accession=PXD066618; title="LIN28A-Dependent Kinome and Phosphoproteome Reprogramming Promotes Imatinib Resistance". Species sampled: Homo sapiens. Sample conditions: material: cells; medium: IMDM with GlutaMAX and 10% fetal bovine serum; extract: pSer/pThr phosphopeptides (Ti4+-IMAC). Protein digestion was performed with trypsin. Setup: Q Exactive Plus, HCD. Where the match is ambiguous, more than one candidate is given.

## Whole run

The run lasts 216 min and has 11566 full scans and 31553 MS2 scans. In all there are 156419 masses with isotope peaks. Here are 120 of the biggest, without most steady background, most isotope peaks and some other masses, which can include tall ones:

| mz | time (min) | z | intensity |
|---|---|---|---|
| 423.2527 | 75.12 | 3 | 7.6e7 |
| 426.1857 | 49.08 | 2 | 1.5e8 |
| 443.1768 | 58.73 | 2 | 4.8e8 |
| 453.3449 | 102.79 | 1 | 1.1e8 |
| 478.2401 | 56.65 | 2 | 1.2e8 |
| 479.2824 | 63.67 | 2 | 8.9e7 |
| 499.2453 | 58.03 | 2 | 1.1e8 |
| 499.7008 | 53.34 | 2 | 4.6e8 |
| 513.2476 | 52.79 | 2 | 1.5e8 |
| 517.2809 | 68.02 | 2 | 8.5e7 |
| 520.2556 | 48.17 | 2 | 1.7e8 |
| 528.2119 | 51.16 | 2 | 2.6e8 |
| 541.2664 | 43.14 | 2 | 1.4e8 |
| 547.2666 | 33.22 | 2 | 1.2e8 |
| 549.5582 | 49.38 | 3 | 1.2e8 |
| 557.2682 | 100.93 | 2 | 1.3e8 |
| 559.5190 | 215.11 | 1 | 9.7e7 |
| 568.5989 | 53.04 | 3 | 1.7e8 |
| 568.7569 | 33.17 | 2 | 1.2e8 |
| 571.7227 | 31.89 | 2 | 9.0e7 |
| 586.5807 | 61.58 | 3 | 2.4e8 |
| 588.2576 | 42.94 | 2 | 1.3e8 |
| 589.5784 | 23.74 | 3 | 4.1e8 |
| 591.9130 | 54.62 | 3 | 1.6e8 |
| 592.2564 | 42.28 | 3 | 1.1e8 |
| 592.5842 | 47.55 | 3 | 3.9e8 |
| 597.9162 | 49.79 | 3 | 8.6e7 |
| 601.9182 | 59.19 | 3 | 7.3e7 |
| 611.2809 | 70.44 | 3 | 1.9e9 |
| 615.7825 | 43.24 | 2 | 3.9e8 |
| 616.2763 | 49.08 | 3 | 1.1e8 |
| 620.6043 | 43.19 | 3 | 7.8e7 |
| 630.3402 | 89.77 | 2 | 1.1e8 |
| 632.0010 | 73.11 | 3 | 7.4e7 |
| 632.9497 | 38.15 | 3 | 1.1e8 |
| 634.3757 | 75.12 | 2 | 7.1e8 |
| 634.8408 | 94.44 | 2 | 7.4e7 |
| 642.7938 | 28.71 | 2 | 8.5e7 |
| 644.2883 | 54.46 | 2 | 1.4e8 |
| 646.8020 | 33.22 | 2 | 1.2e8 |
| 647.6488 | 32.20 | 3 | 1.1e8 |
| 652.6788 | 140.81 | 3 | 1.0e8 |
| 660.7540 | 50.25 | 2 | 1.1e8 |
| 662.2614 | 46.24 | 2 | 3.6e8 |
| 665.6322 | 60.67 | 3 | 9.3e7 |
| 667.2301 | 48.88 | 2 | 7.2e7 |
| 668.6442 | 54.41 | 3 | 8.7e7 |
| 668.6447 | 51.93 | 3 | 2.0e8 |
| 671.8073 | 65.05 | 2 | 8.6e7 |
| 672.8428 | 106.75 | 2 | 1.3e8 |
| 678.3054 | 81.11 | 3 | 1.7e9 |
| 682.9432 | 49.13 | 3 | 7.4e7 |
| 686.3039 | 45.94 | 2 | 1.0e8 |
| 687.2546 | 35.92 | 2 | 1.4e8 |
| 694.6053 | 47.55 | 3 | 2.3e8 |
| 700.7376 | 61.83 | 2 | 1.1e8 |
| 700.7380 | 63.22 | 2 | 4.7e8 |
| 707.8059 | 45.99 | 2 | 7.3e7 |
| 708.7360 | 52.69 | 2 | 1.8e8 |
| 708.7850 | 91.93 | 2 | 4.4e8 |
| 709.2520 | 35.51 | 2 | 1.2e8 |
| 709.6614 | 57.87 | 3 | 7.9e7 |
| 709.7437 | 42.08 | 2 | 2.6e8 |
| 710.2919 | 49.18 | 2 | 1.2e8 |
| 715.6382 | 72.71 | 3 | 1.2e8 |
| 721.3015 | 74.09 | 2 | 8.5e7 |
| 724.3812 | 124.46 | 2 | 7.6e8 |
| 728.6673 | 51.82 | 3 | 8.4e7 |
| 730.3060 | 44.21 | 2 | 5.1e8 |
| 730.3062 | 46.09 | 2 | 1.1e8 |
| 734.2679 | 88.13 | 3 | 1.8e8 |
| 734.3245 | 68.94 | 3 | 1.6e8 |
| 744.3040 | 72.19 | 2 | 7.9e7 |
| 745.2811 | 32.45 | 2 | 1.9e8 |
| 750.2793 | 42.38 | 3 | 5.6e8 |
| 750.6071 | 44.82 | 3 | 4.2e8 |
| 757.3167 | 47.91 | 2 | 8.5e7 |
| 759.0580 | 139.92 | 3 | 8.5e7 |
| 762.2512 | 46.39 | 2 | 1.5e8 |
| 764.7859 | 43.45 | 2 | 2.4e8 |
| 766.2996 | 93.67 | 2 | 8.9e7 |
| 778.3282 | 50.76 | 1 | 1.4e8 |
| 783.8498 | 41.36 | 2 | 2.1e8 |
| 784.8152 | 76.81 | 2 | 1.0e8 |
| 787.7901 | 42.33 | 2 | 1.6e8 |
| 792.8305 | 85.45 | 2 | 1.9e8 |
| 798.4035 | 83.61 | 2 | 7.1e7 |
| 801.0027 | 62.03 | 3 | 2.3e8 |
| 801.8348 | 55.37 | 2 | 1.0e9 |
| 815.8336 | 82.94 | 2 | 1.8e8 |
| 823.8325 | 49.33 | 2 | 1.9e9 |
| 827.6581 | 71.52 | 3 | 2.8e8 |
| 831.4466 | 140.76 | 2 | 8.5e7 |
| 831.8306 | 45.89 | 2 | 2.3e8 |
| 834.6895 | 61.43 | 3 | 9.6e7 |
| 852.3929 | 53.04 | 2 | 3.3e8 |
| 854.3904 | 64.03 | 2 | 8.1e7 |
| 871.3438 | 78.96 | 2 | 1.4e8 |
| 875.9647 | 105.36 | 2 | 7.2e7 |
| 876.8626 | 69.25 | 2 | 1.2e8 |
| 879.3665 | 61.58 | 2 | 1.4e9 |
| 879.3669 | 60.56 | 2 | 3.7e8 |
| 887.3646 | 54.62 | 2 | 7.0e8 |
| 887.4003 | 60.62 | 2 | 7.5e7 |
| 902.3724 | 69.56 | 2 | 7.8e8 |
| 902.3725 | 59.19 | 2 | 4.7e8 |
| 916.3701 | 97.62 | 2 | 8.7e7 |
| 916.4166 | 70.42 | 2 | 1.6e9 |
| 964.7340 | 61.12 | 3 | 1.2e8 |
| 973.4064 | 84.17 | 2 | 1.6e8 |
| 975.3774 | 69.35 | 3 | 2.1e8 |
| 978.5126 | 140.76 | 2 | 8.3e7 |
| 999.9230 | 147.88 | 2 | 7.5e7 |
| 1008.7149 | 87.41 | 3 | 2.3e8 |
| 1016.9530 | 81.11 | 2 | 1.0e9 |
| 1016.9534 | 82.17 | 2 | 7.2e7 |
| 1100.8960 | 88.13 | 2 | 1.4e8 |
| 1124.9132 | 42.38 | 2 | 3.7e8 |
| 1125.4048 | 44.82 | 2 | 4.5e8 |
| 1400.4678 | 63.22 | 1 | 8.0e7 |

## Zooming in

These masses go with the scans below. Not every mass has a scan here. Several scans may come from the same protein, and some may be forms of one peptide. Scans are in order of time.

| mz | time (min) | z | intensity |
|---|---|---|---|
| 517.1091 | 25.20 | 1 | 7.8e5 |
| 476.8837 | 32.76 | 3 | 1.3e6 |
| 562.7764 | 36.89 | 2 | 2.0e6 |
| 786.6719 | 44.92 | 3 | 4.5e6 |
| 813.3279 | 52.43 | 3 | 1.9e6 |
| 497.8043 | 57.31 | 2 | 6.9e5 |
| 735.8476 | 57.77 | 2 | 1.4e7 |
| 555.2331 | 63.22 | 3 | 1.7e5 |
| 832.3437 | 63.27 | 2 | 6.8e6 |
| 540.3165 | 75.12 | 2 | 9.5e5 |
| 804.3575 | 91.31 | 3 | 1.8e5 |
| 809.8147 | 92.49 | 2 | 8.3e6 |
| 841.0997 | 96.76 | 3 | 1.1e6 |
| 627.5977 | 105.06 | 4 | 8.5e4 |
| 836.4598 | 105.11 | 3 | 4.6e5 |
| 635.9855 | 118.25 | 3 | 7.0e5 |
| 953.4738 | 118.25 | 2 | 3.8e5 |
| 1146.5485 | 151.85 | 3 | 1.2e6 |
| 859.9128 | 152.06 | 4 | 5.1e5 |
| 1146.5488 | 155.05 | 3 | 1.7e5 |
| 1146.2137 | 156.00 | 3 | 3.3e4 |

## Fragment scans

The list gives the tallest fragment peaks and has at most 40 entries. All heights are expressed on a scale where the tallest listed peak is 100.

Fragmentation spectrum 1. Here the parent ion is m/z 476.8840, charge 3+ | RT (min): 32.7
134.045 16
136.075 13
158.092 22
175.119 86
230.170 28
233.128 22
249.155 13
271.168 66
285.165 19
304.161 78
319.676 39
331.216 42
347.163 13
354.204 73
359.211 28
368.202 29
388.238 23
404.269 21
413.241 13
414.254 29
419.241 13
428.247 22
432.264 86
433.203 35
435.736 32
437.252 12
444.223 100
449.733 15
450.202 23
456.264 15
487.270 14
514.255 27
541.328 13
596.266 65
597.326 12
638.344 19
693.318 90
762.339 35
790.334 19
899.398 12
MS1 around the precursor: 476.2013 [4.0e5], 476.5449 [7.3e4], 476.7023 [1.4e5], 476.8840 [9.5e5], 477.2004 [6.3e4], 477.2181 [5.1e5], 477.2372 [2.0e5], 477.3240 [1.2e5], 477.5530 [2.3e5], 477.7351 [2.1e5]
Ranked matches:
#1 [+229.1629]-TTHS[+79.9663]PYEER (near certain)
Labelled peaks:
m/z 136.075: immonium Y
m/z 158.092: y1-NH3
m/z 175.119: y1
m/z 230.170: whole tag
m/z 285.165: b3++
m/z 304.161: y2
m/z 319.676: b4-H3PO4++
m/z 331.216: b1
m/z 347.163: y5++
m/z 368.202: b5-H3PO4++
m/z 404.269: a2
m/z 414.254: b2-H2O
m/z 432.264: b2
m/z 433.203: y3
m/z 444.223: parent-H3PO4+++
m/z 449.733: b6-H3PO4++
m/z 450.202: y7-H3PO4++
m/z 514.255: b7-H3PO4++
m/z 541.328: a3
m/z 596.266: y4
m/z 638.344: b4-H3PO4
m/z 693.318: y5
m/z 762.339: y6-H3PO4
m/z 899.398: y7-H3PO4

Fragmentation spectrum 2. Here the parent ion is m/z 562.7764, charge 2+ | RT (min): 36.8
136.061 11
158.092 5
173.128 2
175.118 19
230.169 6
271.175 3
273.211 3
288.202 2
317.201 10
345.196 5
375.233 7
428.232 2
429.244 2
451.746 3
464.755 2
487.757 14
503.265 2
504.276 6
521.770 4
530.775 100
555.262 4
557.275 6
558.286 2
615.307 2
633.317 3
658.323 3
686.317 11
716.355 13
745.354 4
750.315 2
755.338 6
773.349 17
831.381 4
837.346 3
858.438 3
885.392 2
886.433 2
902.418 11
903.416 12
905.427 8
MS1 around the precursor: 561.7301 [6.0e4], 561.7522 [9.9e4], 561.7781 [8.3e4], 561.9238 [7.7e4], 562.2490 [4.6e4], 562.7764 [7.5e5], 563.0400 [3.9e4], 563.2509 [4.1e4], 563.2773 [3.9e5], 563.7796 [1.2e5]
Ranked matches:
#1 [+229.1629]-DM[+15.9949]EESIR (near certain)
Labelled peaks:
m/z 158.092: y1-NH3
m/z 175.118: y1
m/z 230.169: whole tag
m/z 271.175: y2-NH3
m/z 288.202: y2
m/z 317.201: a1
m/z 345.196: b1
m/z 375.233: y3
m/z 428.232: b2-CH4SO
m/z 504.276: y4
m/z 530.775: parent-CH4SO++
m/z 557.275: b3-CH4SO
m/z 615.307: y5-H2O
m/z 633.317: y5
m/z 686.317: b4-CH4SO
m/z 716.355: y6-CH4SO
m/z 750.315: b4
m/z 773.349: b5-CH4SO
m/z 837.346: b5
m/z 886.433: b6-CH4SO

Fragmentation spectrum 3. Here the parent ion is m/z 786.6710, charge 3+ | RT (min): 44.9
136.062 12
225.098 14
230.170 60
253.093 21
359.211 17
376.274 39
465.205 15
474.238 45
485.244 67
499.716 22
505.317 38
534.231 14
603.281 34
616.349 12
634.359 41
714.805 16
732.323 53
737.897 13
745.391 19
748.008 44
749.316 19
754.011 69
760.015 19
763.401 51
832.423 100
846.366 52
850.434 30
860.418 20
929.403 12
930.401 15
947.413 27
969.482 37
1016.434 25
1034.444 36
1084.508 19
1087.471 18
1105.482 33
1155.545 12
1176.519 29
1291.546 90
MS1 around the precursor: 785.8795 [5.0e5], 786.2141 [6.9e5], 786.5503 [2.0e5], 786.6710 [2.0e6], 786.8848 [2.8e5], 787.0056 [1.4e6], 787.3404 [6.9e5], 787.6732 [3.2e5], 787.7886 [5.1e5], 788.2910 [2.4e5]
Ranked matches:
#1 [+229.1629]-EDEENTSAADHS[+79.9663]EEEK[+229.1629] (near certain)
Labelled peaks:
m/z 225.098: int DH-CO
m/z 230.170: whole tag
m/z 253.093: int DH
m/z 359.211: b1
m/z 376.274: y1
m/z 474.238: b2
m/z 485.244: y6-H3PO4++
m/z 505.317: y2
m/z 534.231: y6++
m/z 603.281: b3
m/z 616.349: y3-H2O
m/z 634.359: y3
m/z 714.805: b11++
m/z 732.323: b4
m/z 745.391: y4-H2O
m/z 749.316: b12-H3PO4++
m/z 754.011: parent-H3PO4+++
m/z 763.401: y4
m/z 832.423: y5-H3PO4
m/z 846.366: b5
m/z 929.403: b6-H2O
m/z 930.401: y5
m/z 947.413: b6
m/z 969.482: y6-H3PO4
m/z 1016.434: b7-H2O
m/z 1034.444: b7
m/z 1084.508: y7-H3PO4
m/z 1087.471: b8-H2O
m/z 1105.482: b8
m/z 1155.545: y8-H3PO4
m/z 1176.519: b9
m/z 1291.546: b10

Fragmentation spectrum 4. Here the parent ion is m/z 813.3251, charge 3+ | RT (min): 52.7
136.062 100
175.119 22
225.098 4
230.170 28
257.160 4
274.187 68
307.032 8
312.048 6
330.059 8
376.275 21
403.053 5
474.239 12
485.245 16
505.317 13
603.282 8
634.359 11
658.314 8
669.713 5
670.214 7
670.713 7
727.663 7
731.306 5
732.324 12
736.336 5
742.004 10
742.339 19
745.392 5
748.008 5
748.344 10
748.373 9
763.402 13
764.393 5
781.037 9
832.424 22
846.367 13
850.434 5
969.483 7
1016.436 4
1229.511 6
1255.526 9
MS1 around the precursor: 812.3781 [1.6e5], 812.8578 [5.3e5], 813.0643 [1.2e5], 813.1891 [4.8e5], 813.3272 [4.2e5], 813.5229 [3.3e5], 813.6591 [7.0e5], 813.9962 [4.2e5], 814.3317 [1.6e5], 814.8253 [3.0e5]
Against scan 3, the neutral mass is about 79.96 Da heavier. The peaks in common include scan 3's b2, b3, b4, b5, y1, y2, y3 and y4.
Ranked matches:
#1 [+229.1629]-EDEENTS[+79.9663]AADHS[+79.9663]EEEK[+229.1629] (likely)
#2 [+229.1629]-EDEENT[+79.9663]SAADHS[+79.9663]EEEK[+229.1629] (long shot)
Positional isomers that this scan does not fully resolve.
Labelled peaks for the first candidate:
m/z 230.170: whole tag
m/z 376.275: y1
m/z 474.239: b2
m/z 485.245: y6-H3PO4++
m/z 505.317: y2
m/z 603.282: b3
m/z 634.359: y3
m/z 732.324: b4
m/z 745.392: y4-H2O
m/z 763.402: y4
m/z 832.424: y5-H3PO4
m/z 846.367: b5
m/z 969.483: y6-H3PO4
m/z 1016.436: b7-H3PO4

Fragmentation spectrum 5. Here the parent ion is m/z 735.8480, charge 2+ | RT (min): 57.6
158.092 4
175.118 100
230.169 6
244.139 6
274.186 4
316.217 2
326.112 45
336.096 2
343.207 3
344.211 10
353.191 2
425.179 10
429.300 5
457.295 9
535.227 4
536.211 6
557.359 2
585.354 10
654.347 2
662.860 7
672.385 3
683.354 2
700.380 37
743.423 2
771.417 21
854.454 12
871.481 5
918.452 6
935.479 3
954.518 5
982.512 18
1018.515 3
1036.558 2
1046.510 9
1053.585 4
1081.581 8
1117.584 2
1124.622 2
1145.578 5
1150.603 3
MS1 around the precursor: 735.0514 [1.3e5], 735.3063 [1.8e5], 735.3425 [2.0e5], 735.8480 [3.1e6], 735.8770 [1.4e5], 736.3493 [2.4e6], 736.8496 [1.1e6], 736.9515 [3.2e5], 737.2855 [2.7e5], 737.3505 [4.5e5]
Ranked matches: no confident match

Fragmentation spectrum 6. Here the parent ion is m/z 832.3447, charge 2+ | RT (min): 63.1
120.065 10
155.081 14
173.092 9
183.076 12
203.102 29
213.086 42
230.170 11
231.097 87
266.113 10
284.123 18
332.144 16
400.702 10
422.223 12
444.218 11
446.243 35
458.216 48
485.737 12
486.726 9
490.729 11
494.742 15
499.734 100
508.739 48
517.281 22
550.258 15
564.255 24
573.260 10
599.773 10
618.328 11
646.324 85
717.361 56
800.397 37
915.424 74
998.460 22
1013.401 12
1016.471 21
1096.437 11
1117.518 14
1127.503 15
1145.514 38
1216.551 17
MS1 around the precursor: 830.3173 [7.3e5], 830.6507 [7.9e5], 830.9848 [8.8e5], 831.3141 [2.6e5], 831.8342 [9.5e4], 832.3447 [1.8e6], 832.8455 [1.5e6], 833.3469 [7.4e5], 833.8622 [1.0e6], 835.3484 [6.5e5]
Ranked matches:
#1 [+229.1629]-TDAEAT[+79.9663]DTEATET (near certain)
Labelled peaks:
m/z 120.065: y1
m/z 155.081: int AT-H2O
m/z 173.092: int AT
m/z 230.170: whole tag
m/z 231.097: y2-H2O
m/z 332.144: y3-H2O
m/z 446.243: b2
m/z 517.281: b3
m/z 618.328: a4
m/z 646.324: b4
m/z 717.361: b5
m/z 800.397: b6-H3PO4
m/z 915.424: b7-H3PO4
m/z 1013.401: b7
m/z 1016.471: b8-H3PO4
m/z 1096.437: b8-H2O
m/z 1145.514: b9-H3PO4
m/z 1216.551: b10-H3PO4

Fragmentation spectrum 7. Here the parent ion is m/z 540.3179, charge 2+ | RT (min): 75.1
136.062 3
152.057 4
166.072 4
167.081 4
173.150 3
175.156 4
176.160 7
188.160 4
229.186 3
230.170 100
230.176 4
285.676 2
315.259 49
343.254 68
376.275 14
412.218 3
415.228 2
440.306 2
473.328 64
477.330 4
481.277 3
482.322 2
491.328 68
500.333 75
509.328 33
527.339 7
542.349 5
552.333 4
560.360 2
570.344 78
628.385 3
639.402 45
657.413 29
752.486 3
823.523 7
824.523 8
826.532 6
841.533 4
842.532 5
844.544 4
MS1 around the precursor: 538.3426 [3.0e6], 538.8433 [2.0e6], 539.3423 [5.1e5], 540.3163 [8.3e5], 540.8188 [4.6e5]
Ranked matches: unidentified

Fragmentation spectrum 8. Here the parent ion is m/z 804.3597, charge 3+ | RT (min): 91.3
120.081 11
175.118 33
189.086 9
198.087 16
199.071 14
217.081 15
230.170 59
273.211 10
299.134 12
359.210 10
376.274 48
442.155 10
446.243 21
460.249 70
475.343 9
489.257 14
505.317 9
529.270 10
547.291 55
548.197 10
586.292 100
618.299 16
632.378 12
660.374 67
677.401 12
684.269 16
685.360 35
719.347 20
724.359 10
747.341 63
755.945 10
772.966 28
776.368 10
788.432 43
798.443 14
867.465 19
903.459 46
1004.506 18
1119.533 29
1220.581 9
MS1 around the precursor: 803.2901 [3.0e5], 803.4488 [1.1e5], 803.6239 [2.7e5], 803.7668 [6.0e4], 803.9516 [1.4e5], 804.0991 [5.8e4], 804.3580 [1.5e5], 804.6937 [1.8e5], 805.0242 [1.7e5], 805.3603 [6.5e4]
Ranked matches:
#1 [+229.1629]-SETIQDTDTQS[+79.9663]LVGS[+79.9663]PSTR (very likely)
Labelled peaks:
m/z 175.118: y1
m/z 189.086: int ST
m/z 199.071: int DT-H2O
m/z 217.081: int DT
m/z 230.170: whole tag
m/z 446.243: b2
m/z 460.249: y4
m/z 529.270: y5-H3PO4
m/z 547.291: b3
m/z 586.292: y6-H3PO4
m/z 632.378: a4
m/z 660.374: b4
m/z 684.269: y6
m/z 685.360: y7-H3PO4
m/z 788.432: b5
m/z 798.443: y8-H3PO4
m/z 903.459: b6
m/z 1004.506: b7
m/z 1119.533: b8
m/z 1220.581: b9

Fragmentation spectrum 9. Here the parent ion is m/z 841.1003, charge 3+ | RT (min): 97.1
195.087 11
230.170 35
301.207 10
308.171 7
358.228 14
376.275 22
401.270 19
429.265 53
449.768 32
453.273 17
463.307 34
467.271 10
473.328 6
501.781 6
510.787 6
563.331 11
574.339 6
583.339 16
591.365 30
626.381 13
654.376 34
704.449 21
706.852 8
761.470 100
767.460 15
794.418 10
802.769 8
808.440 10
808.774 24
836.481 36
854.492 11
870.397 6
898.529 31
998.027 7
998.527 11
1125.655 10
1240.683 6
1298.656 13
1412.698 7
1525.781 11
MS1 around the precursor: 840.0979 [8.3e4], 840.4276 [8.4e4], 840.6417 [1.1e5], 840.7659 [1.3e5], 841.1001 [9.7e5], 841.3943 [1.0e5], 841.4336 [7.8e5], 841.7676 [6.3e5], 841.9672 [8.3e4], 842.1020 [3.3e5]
Ranked matches:
#1 [+229.1629]-AGAPGALS[+79.9663]PSYDGGLHGLQSK[+229.1629] (very likely)
Labelled peaks:
m/z 195.087: int HG
m/z 230.170: whole tag
m/z 301.207: b1
m/z 308.171: int GLH
m/z 358.228: b2
m/z 376.275: y1
m/z 401.270: a3
m/z 429.265: b3
m/z 449.768: y6++
m/z 463.307: y2
m/z 563.331: y9++
m/z 574.339: y3-NH3
m/z 583.339: b5
m/z 591.365: y3
m/z 626.381: a6
m/z 654.376: b6
m/z 704.449: y4
m/z 761.470: y5
m/z 767.460: b7
m/z 794.418: y13++
m/z 808.440: parent-H3PO4+++
m/z 808.774: parent-H3PO4+++ M+1
m/z 836.481: b8-H3PO4
m/z 898.529: y6
m/z 998.027: y18-H3PO4++
m/z 998.527: y18-H3PO4++ M+1
m/z 1125.655: y9
m/z 1240.683: y10
m/z 1298.656: b12-H3PO4
m/z 1412.698: b14-H3PO4
m/z 1525.781: b15-H3PO4

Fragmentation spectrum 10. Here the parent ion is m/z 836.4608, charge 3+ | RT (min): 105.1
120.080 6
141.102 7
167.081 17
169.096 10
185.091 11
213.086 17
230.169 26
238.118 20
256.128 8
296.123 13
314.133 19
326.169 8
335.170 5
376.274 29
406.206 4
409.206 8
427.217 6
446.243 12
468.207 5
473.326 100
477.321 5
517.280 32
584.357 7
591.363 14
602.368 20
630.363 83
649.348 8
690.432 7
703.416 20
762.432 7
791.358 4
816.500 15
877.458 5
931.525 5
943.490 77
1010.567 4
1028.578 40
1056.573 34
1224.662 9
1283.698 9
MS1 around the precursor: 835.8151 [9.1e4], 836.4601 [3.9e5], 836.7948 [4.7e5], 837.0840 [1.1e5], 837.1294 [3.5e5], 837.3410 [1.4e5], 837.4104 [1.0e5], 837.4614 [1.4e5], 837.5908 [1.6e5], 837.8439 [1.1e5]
Ranked matches:
#1 [+229.1629]-SEALPTDLPAPSAPDLTEPK[+229.1629] (near certain)
Labelled peaks:
m/z 141.102: int PA-CO
m/z 167.081: int PS-H2O
m/z 169.096: int PA
m/z 185.091: int PS
m/z 213.086: int PD
m/z 230.169: whole tag
m/z 238.118: int APS-H2O
m/z 256.128: int APS
m/z 296.123: int PTD-H2O
m/z 314.133: int PTD
m/z 326.169: int DLP
m/z 376.274: y1
m/z 427.217: int LPTD
m/z 446.243: b2
m/z 468.207: int PSAPD
m/z 473.326: y2
m/z 517.280: b3
m/z 584.357: y3-H2O
m/z 602.368: y3
m/z 630.363: b4
m/z 703.416: y4
m/z 816.500: y5
m/z 931.525: y6
m/z 943.490: b7
m/z 1010.567: y7-H2O
m/z 1028.578: y7
m/z 1056.573: b8
m/z 1224.662: b10
m/z 1283.698: y10

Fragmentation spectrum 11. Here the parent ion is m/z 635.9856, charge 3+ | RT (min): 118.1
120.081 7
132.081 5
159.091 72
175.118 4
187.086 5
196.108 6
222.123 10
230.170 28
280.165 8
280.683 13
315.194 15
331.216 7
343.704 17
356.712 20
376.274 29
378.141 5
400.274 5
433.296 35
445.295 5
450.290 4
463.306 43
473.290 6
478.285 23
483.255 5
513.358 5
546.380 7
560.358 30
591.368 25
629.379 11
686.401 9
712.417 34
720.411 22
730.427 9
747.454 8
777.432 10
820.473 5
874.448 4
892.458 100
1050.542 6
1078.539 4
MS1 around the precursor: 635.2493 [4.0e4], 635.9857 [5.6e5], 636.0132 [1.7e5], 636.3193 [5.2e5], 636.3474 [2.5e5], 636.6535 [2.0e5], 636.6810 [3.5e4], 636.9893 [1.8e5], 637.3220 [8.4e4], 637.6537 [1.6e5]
Ranked matches:
#1 [+229.1629]-TFLEGDWTS[+79.9663]PSK[+229.1629] (near certain)
Labelled peaks:
m/z 120.081: immonium F
m/z 159.091: immonium W
m/z 230.170: whole tag
m/z 280.683: y3++
m/z 315.194: y4-H3PO4++
m/z 331.216: b1
m/z 376.274: y1
m/z 445.295: y2-H2O
m/z 450.290: a2
m/z 463.306: y2
m/z 478.285: b2
m/z 560.358: y3
m/z 591.368: b3
m/z 629.379: y4-H3PO4
m/z 720.411: b4
m/z 730.427: y5-H3PO4
m/z 777.432: b5
m/z 874.448: b6-H2O
m/z 892.458: b6
m/z 1050.542: a7
m/z 1078.539: b7

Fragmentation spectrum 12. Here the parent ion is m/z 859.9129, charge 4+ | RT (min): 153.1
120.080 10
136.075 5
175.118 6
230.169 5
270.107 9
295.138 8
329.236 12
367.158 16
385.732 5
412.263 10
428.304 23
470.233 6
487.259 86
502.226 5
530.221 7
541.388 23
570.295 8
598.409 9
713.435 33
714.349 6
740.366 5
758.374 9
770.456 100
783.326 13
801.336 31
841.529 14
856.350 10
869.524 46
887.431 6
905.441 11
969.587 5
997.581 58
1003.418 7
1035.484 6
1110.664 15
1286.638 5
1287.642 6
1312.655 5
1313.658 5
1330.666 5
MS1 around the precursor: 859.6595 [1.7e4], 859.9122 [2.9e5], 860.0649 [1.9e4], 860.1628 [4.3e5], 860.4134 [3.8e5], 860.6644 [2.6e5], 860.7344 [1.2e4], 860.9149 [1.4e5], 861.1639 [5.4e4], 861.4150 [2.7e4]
Ranked matches:
#1 [+229.1629]-VVLGDGVQLPPGDYSTT[+79.9663]PGGTLFSTT[+79.9663]PGGTR (toss-up)
#2 [+229.1629]-VVLGDGVQLPPGDYS[+79.9663]TTPGGTLFSTT[+79.9663]PGGTR (long shot)
#3 [+229.1629]-VVLGDGVQLPPGDYST[+79.9663]TPGGTLFSTT[+79.9663]PGGTR (long shot)
#4 [+229.1629]-VVLGDGVQLPPGDY[+79.9663]STTPGGTLFSTT[+79.9663]PGGTR (long shot)
Positional isomers that this scan does not fully resolve.
Labelled peaks for the first candidate:
m/z 120.080: immonium F
m/z 136.075: immonium Y
m/z 175.118: y1
m/z 230.169: whole tag
m/z 270.107: int PGD
m/z 329.236: b1
m/z 367.158: int PPGD
m/z 428.304: b2
m/z 470.233: y5-NH3
m/z 487.259: y5
m/z 530.221: int PPGDY
m/z 541.388: b3
m/z 570.295: y6-H3PO4
m/z 598.409: b4
m/z 713.435: b5
m/z 758.374: y8-H3PO4
m/z 770.456: b6
m/z 841.529: a7
m/z 856.350: y8
m/z 869.524: b7
m/z 905.441: y9-H3PO4
m/z 969.587: a8
m/z 997.581: b8
m/z 1003.418: y9
m/z 1110.664: b9
m/z 1330.666: y14-H3PO4

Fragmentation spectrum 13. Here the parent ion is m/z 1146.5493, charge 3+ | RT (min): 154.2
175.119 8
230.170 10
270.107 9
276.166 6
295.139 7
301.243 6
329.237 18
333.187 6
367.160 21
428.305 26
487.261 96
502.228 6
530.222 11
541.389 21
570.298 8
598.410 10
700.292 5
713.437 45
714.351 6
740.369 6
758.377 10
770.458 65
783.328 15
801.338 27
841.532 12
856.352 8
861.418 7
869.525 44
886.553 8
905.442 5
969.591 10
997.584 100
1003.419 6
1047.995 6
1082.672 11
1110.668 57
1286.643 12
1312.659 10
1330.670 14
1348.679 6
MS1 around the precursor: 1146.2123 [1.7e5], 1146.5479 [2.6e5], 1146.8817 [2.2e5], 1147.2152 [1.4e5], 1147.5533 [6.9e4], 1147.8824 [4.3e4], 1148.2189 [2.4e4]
Ranked matches:
#1 [+229.1629]-VVLGDGVQLPPGDYSTT[+79.9663]PGGTLFSTT[+79.9663]PGGTR via the M+1 peak (long shot)
#2 [+229.1629]-VVLGDGVQLPPGDY[+79.9663]STTPGGTLFSTT[+79.9663]PGGTR via the M+1 peak (long shot)
#3 [+229.1629]-VVLGDGVQLPPGDYS[+79.9663]TTPGGTLFSTT[+79.9663]PGGTR via the M+1 peak (long shot)
#4 [+229.1629]-VVLGDGVQLPPGDYST[+79.9663]TPGGTLFSTT[+79.9663]PGGTR via the M+1 peak (long shot)
Positional isomers that this scan does not fully resolve.
Labelled peaks for the first candidate:
m/z 175.119: y1
m/z 230.170: whole tag
m/z 270.107: int PGD
m/z 276.166: y2
m/z 301.243: a1
m/z 329.237: b1
m/z 333.187: y3
m/z 367.160: int PPGD
m/z 428.305: b2
m/z 487.261: y5
m/z 530.222: int PPGDY
m/z 541.389: b3
m/z 570.298: y6-H3PO4
m/z 598.410: b4
m/z 713.437: b5
m/z 758.377: y8-H3PO4
m/z 770.458: b6
m/z 841.532: a7
m/z 856.352: y8
m/z 869.525: b7
m/z 905.442: y9-H3PO4
m/z 969.591: a8
m/z 997.584: b8
m/z 1003.419: y9
m/z 1082.672: a9
m/z 1110.668: b9
m/z 1330.670: y14-H3PO4

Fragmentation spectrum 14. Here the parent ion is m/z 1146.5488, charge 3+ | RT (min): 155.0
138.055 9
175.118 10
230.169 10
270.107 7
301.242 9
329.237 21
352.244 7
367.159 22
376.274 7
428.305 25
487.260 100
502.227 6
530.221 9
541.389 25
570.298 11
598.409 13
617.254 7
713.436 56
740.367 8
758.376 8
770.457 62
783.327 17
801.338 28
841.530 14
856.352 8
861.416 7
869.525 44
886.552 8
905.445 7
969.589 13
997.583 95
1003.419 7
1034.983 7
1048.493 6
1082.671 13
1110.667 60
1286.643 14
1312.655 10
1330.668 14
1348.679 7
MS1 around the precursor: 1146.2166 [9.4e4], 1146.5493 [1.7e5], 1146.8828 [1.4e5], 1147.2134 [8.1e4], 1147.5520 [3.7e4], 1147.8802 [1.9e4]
Ranked matches:
#1 [+229.1629]-VVLGDGVQLPPGDYSTT[+79.9663]PGGTLFSTT[+79.9663]PGGTR via the M+1 peak (long shot)
#2 [+229.1629]-VVLGDGVQLPPGDY[+79.9663]STTPGGTLFSTT[+79.9663]PGGTR via the M+1 peak (long shot)
#3 [+229.1629]-VVLGDGVQLPPGDYS[+79.9663]TTPGGTLFSTT[+79.9663]PGGTR via the M+1 peak (long shot)
#4 [+229.1629]-VVLGDGVQLPPGDYST[+79.9663]TPGGTLFSTT[+79.9663]PGGTR via the M+1 peak (long shot)
Positional isomers that this scan does not fully resolve.
Labelled peaks for the first candidate:
m/z 175.118: y1
m/z 230.169: whole tag
m/z 270.107: int PGD
m/z 301.242: a1
m/z 329.237: b1
m/z 367.159: int PPGD
m/z 428.305: b2
m/z 487.260: y5
m/z 530.221: int PPGDY
m/z 541.389: b3
m/z 570.298: y6-H3PO4
m/z 598.409: b4
m/z 617.254: int PPGDYS
m/z 713.436: b5
m/z 758.376: y8-H3PO4
m/z 770.457: b6
m/z 841.530: a7
m/z 856.352: y8
m/z 869.525: b7
m/z 905.445: y9-H3PO4
m/z 969.589: a8
m/z 997.583: b8
m/z 1003.419: y9
m/z 1082.671: a9
m/z 1110.667: b9
m/z 1330.668: y14-H3PO4

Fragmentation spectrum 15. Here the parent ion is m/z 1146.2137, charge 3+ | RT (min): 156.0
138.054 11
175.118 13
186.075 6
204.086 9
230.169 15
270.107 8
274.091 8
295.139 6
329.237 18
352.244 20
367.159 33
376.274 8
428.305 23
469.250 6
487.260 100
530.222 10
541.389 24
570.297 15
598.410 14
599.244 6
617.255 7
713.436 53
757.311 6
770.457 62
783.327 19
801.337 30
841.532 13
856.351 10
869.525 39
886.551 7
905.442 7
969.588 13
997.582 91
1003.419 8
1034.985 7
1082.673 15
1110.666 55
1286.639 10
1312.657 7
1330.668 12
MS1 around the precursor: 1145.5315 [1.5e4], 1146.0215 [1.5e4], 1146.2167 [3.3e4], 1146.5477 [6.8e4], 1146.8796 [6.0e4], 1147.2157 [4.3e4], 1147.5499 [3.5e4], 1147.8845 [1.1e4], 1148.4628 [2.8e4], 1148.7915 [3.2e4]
Ranked matches:
#1 [+229.1629]-VVLGDGVQLPPGDYSTT[+79.9663]PGGTLFSTT[+79.9663]PGGTR (toss-up)
#2 [+229.1629]-VVLGDGVQLPPGDYS[+79.9663]TTPGGTLFSTT[+79.9663]PGGTR (long shot)
#3 [+229.1629]-VVLGDGVQLPPGDY[+79.9663]STTPGGTLFSTT[+79.9663]PGGTR (long shot)
#4 [+229.1629]-VVLGDGVQLPPGDYST[+79.9663]TPGGTLFSTT[+79.9663]PGGTR (long shot)
Positional isomers that this scan does not fully resolve.
Labelled peaks for the first candidate:
m/z 175.118: y1
m/z 230.169: whole tag
m/z 270.107: int PGD
m/z 329.237: b1
m/z 367.159: int PPGD
m/z 428.305: b2
m/z 469.250: y5-H2O
m/z 487.260: y5
m/z 530.222: int PPGDY
m/z 541.389: b3
m/z 570.297: y6-H3PO4
m/z 598.410: b4
m/z 617.255: int PPGDYS
m/z 713.436: b5
m/z 770.457: b6
m/z 841.532: a7
m/z 856.351: y8
m/z 869.525: b7
m/z 905.442: y9-H3PO4
m/z 969.588: a8
m/z 997.582: b8
m/z 1003.419: y9
m/z 1082.673: a9
m/z 1110.666: b9
m/z 1330.668: y14-H3PO4

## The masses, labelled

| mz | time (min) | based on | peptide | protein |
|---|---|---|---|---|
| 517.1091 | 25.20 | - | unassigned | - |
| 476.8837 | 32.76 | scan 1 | [+229.1629]-TTHS[+79.9663]PYEER | RBM15B |
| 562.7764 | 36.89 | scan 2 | [+229.1629]-DM[+15.9949]EESIR | PRKCSH |
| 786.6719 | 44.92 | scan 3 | [+229.1629]-EDEENTSAADHS[+79.9663]EEEK[+229.1629] | TCF3 |
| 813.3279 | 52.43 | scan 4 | [+229.1629]-EDEENTS[+79.9663]AADHS[+79.9663]EEEK[+229.1629] (site uncertain) | TCF3 |
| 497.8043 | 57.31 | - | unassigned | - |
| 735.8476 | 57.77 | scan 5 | unassigned | - |
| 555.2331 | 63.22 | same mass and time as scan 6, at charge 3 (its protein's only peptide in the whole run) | [+229.1629]-TDAEAT[+79.9663]DTEATET | MRPS16 (rests on one peptide) |
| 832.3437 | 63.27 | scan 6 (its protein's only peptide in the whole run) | [+229.1629]-TDAEAT[+79.9663]DTEATET | MRPS16 (rests on one peptide) |
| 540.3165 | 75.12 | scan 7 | unassigned | - |
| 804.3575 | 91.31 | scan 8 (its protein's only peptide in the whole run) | [+229.1629]-SETIQDTDTQS[+79.9663]LVGS[+79.9663]PSTR | ARHGEF12 (rests on one peptide) |
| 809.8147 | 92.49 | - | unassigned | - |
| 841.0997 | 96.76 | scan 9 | [+229.1629]-AGAPGALS[+79.9663]PSYDGGLHGLQSK[+229.1629] | TCF3 |
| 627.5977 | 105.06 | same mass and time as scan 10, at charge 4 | [+229.1629]-SEALPTDLPAPSAPDLTEPK[+229.1629] | PRKCSH |
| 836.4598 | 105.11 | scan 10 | [+229.1629]-SEALPTDLPAPSAPDLTEPK[+229.1629] | PRKCSH |
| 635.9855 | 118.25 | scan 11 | [+229.1629]-TFLEGDWTS[+79.9663]PSK[+229.1629] | RBM15B |
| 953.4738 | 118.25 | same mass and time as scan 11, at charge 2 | [+229.1629]-TFLEGDWTS[+79.9663]PSK[+229.1629] | RBM15B |
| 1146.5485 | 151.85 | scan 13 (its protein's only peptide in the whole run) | [+229.1629]-VVLGDGVQLPPGDYSTT[+79.9663]PGGTLFSTT[+79.9663]PGGTR via the M+1 peak (site uncertain) | EIF4EBP1 (rests on one peptide) |
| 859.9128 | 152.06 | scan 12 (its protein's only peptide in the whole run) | [+229.1629]-VVLGDGVQLPPGDYSTT[+79.9663]PGGTLFSTT[+79.9663]PGGTR (site uncertain) | EIF4EBP1 (rests on one peptide) |
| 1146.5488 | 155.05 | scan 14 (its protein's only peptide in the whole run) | [+229.1629]-VVLGDGVQLPPGDYSTT[+79.9663]PGGTLFSTT[+79.9663]PGGTR via the M+1 peak (site uncertain) | EIF4EBP1 (rests on one peptide) |
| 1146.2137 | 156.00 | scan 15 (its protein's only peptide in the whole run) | [+229.1629]-VVLGDGVQLPPGDYSTT[+79.9663]PGGTLFSTT[+79.9663]PGGTR (site uncertain) | EIF4EBP1 (rests on one peptide) |

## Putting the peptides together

- Scans 1 and 11: 2 peptides of Putative RNA-binding protein 15B (RBM15B, Q8NDT2). These scans cover residues 544-555 and 606-614 of its 890 residues.
- Scans 2 and 10: 2 peptides of Glucosidase 2 subunit beta (PRKCSH, P14314). These scans cover residues 282-301 and 386-392 of its 528 residues.
- Scans 3, 4 and 9: 2 peptides of Transcription factor E2-alpha (TCF3, P15923). These scans cover residues 372-392 and 503-518 of its 654 residues.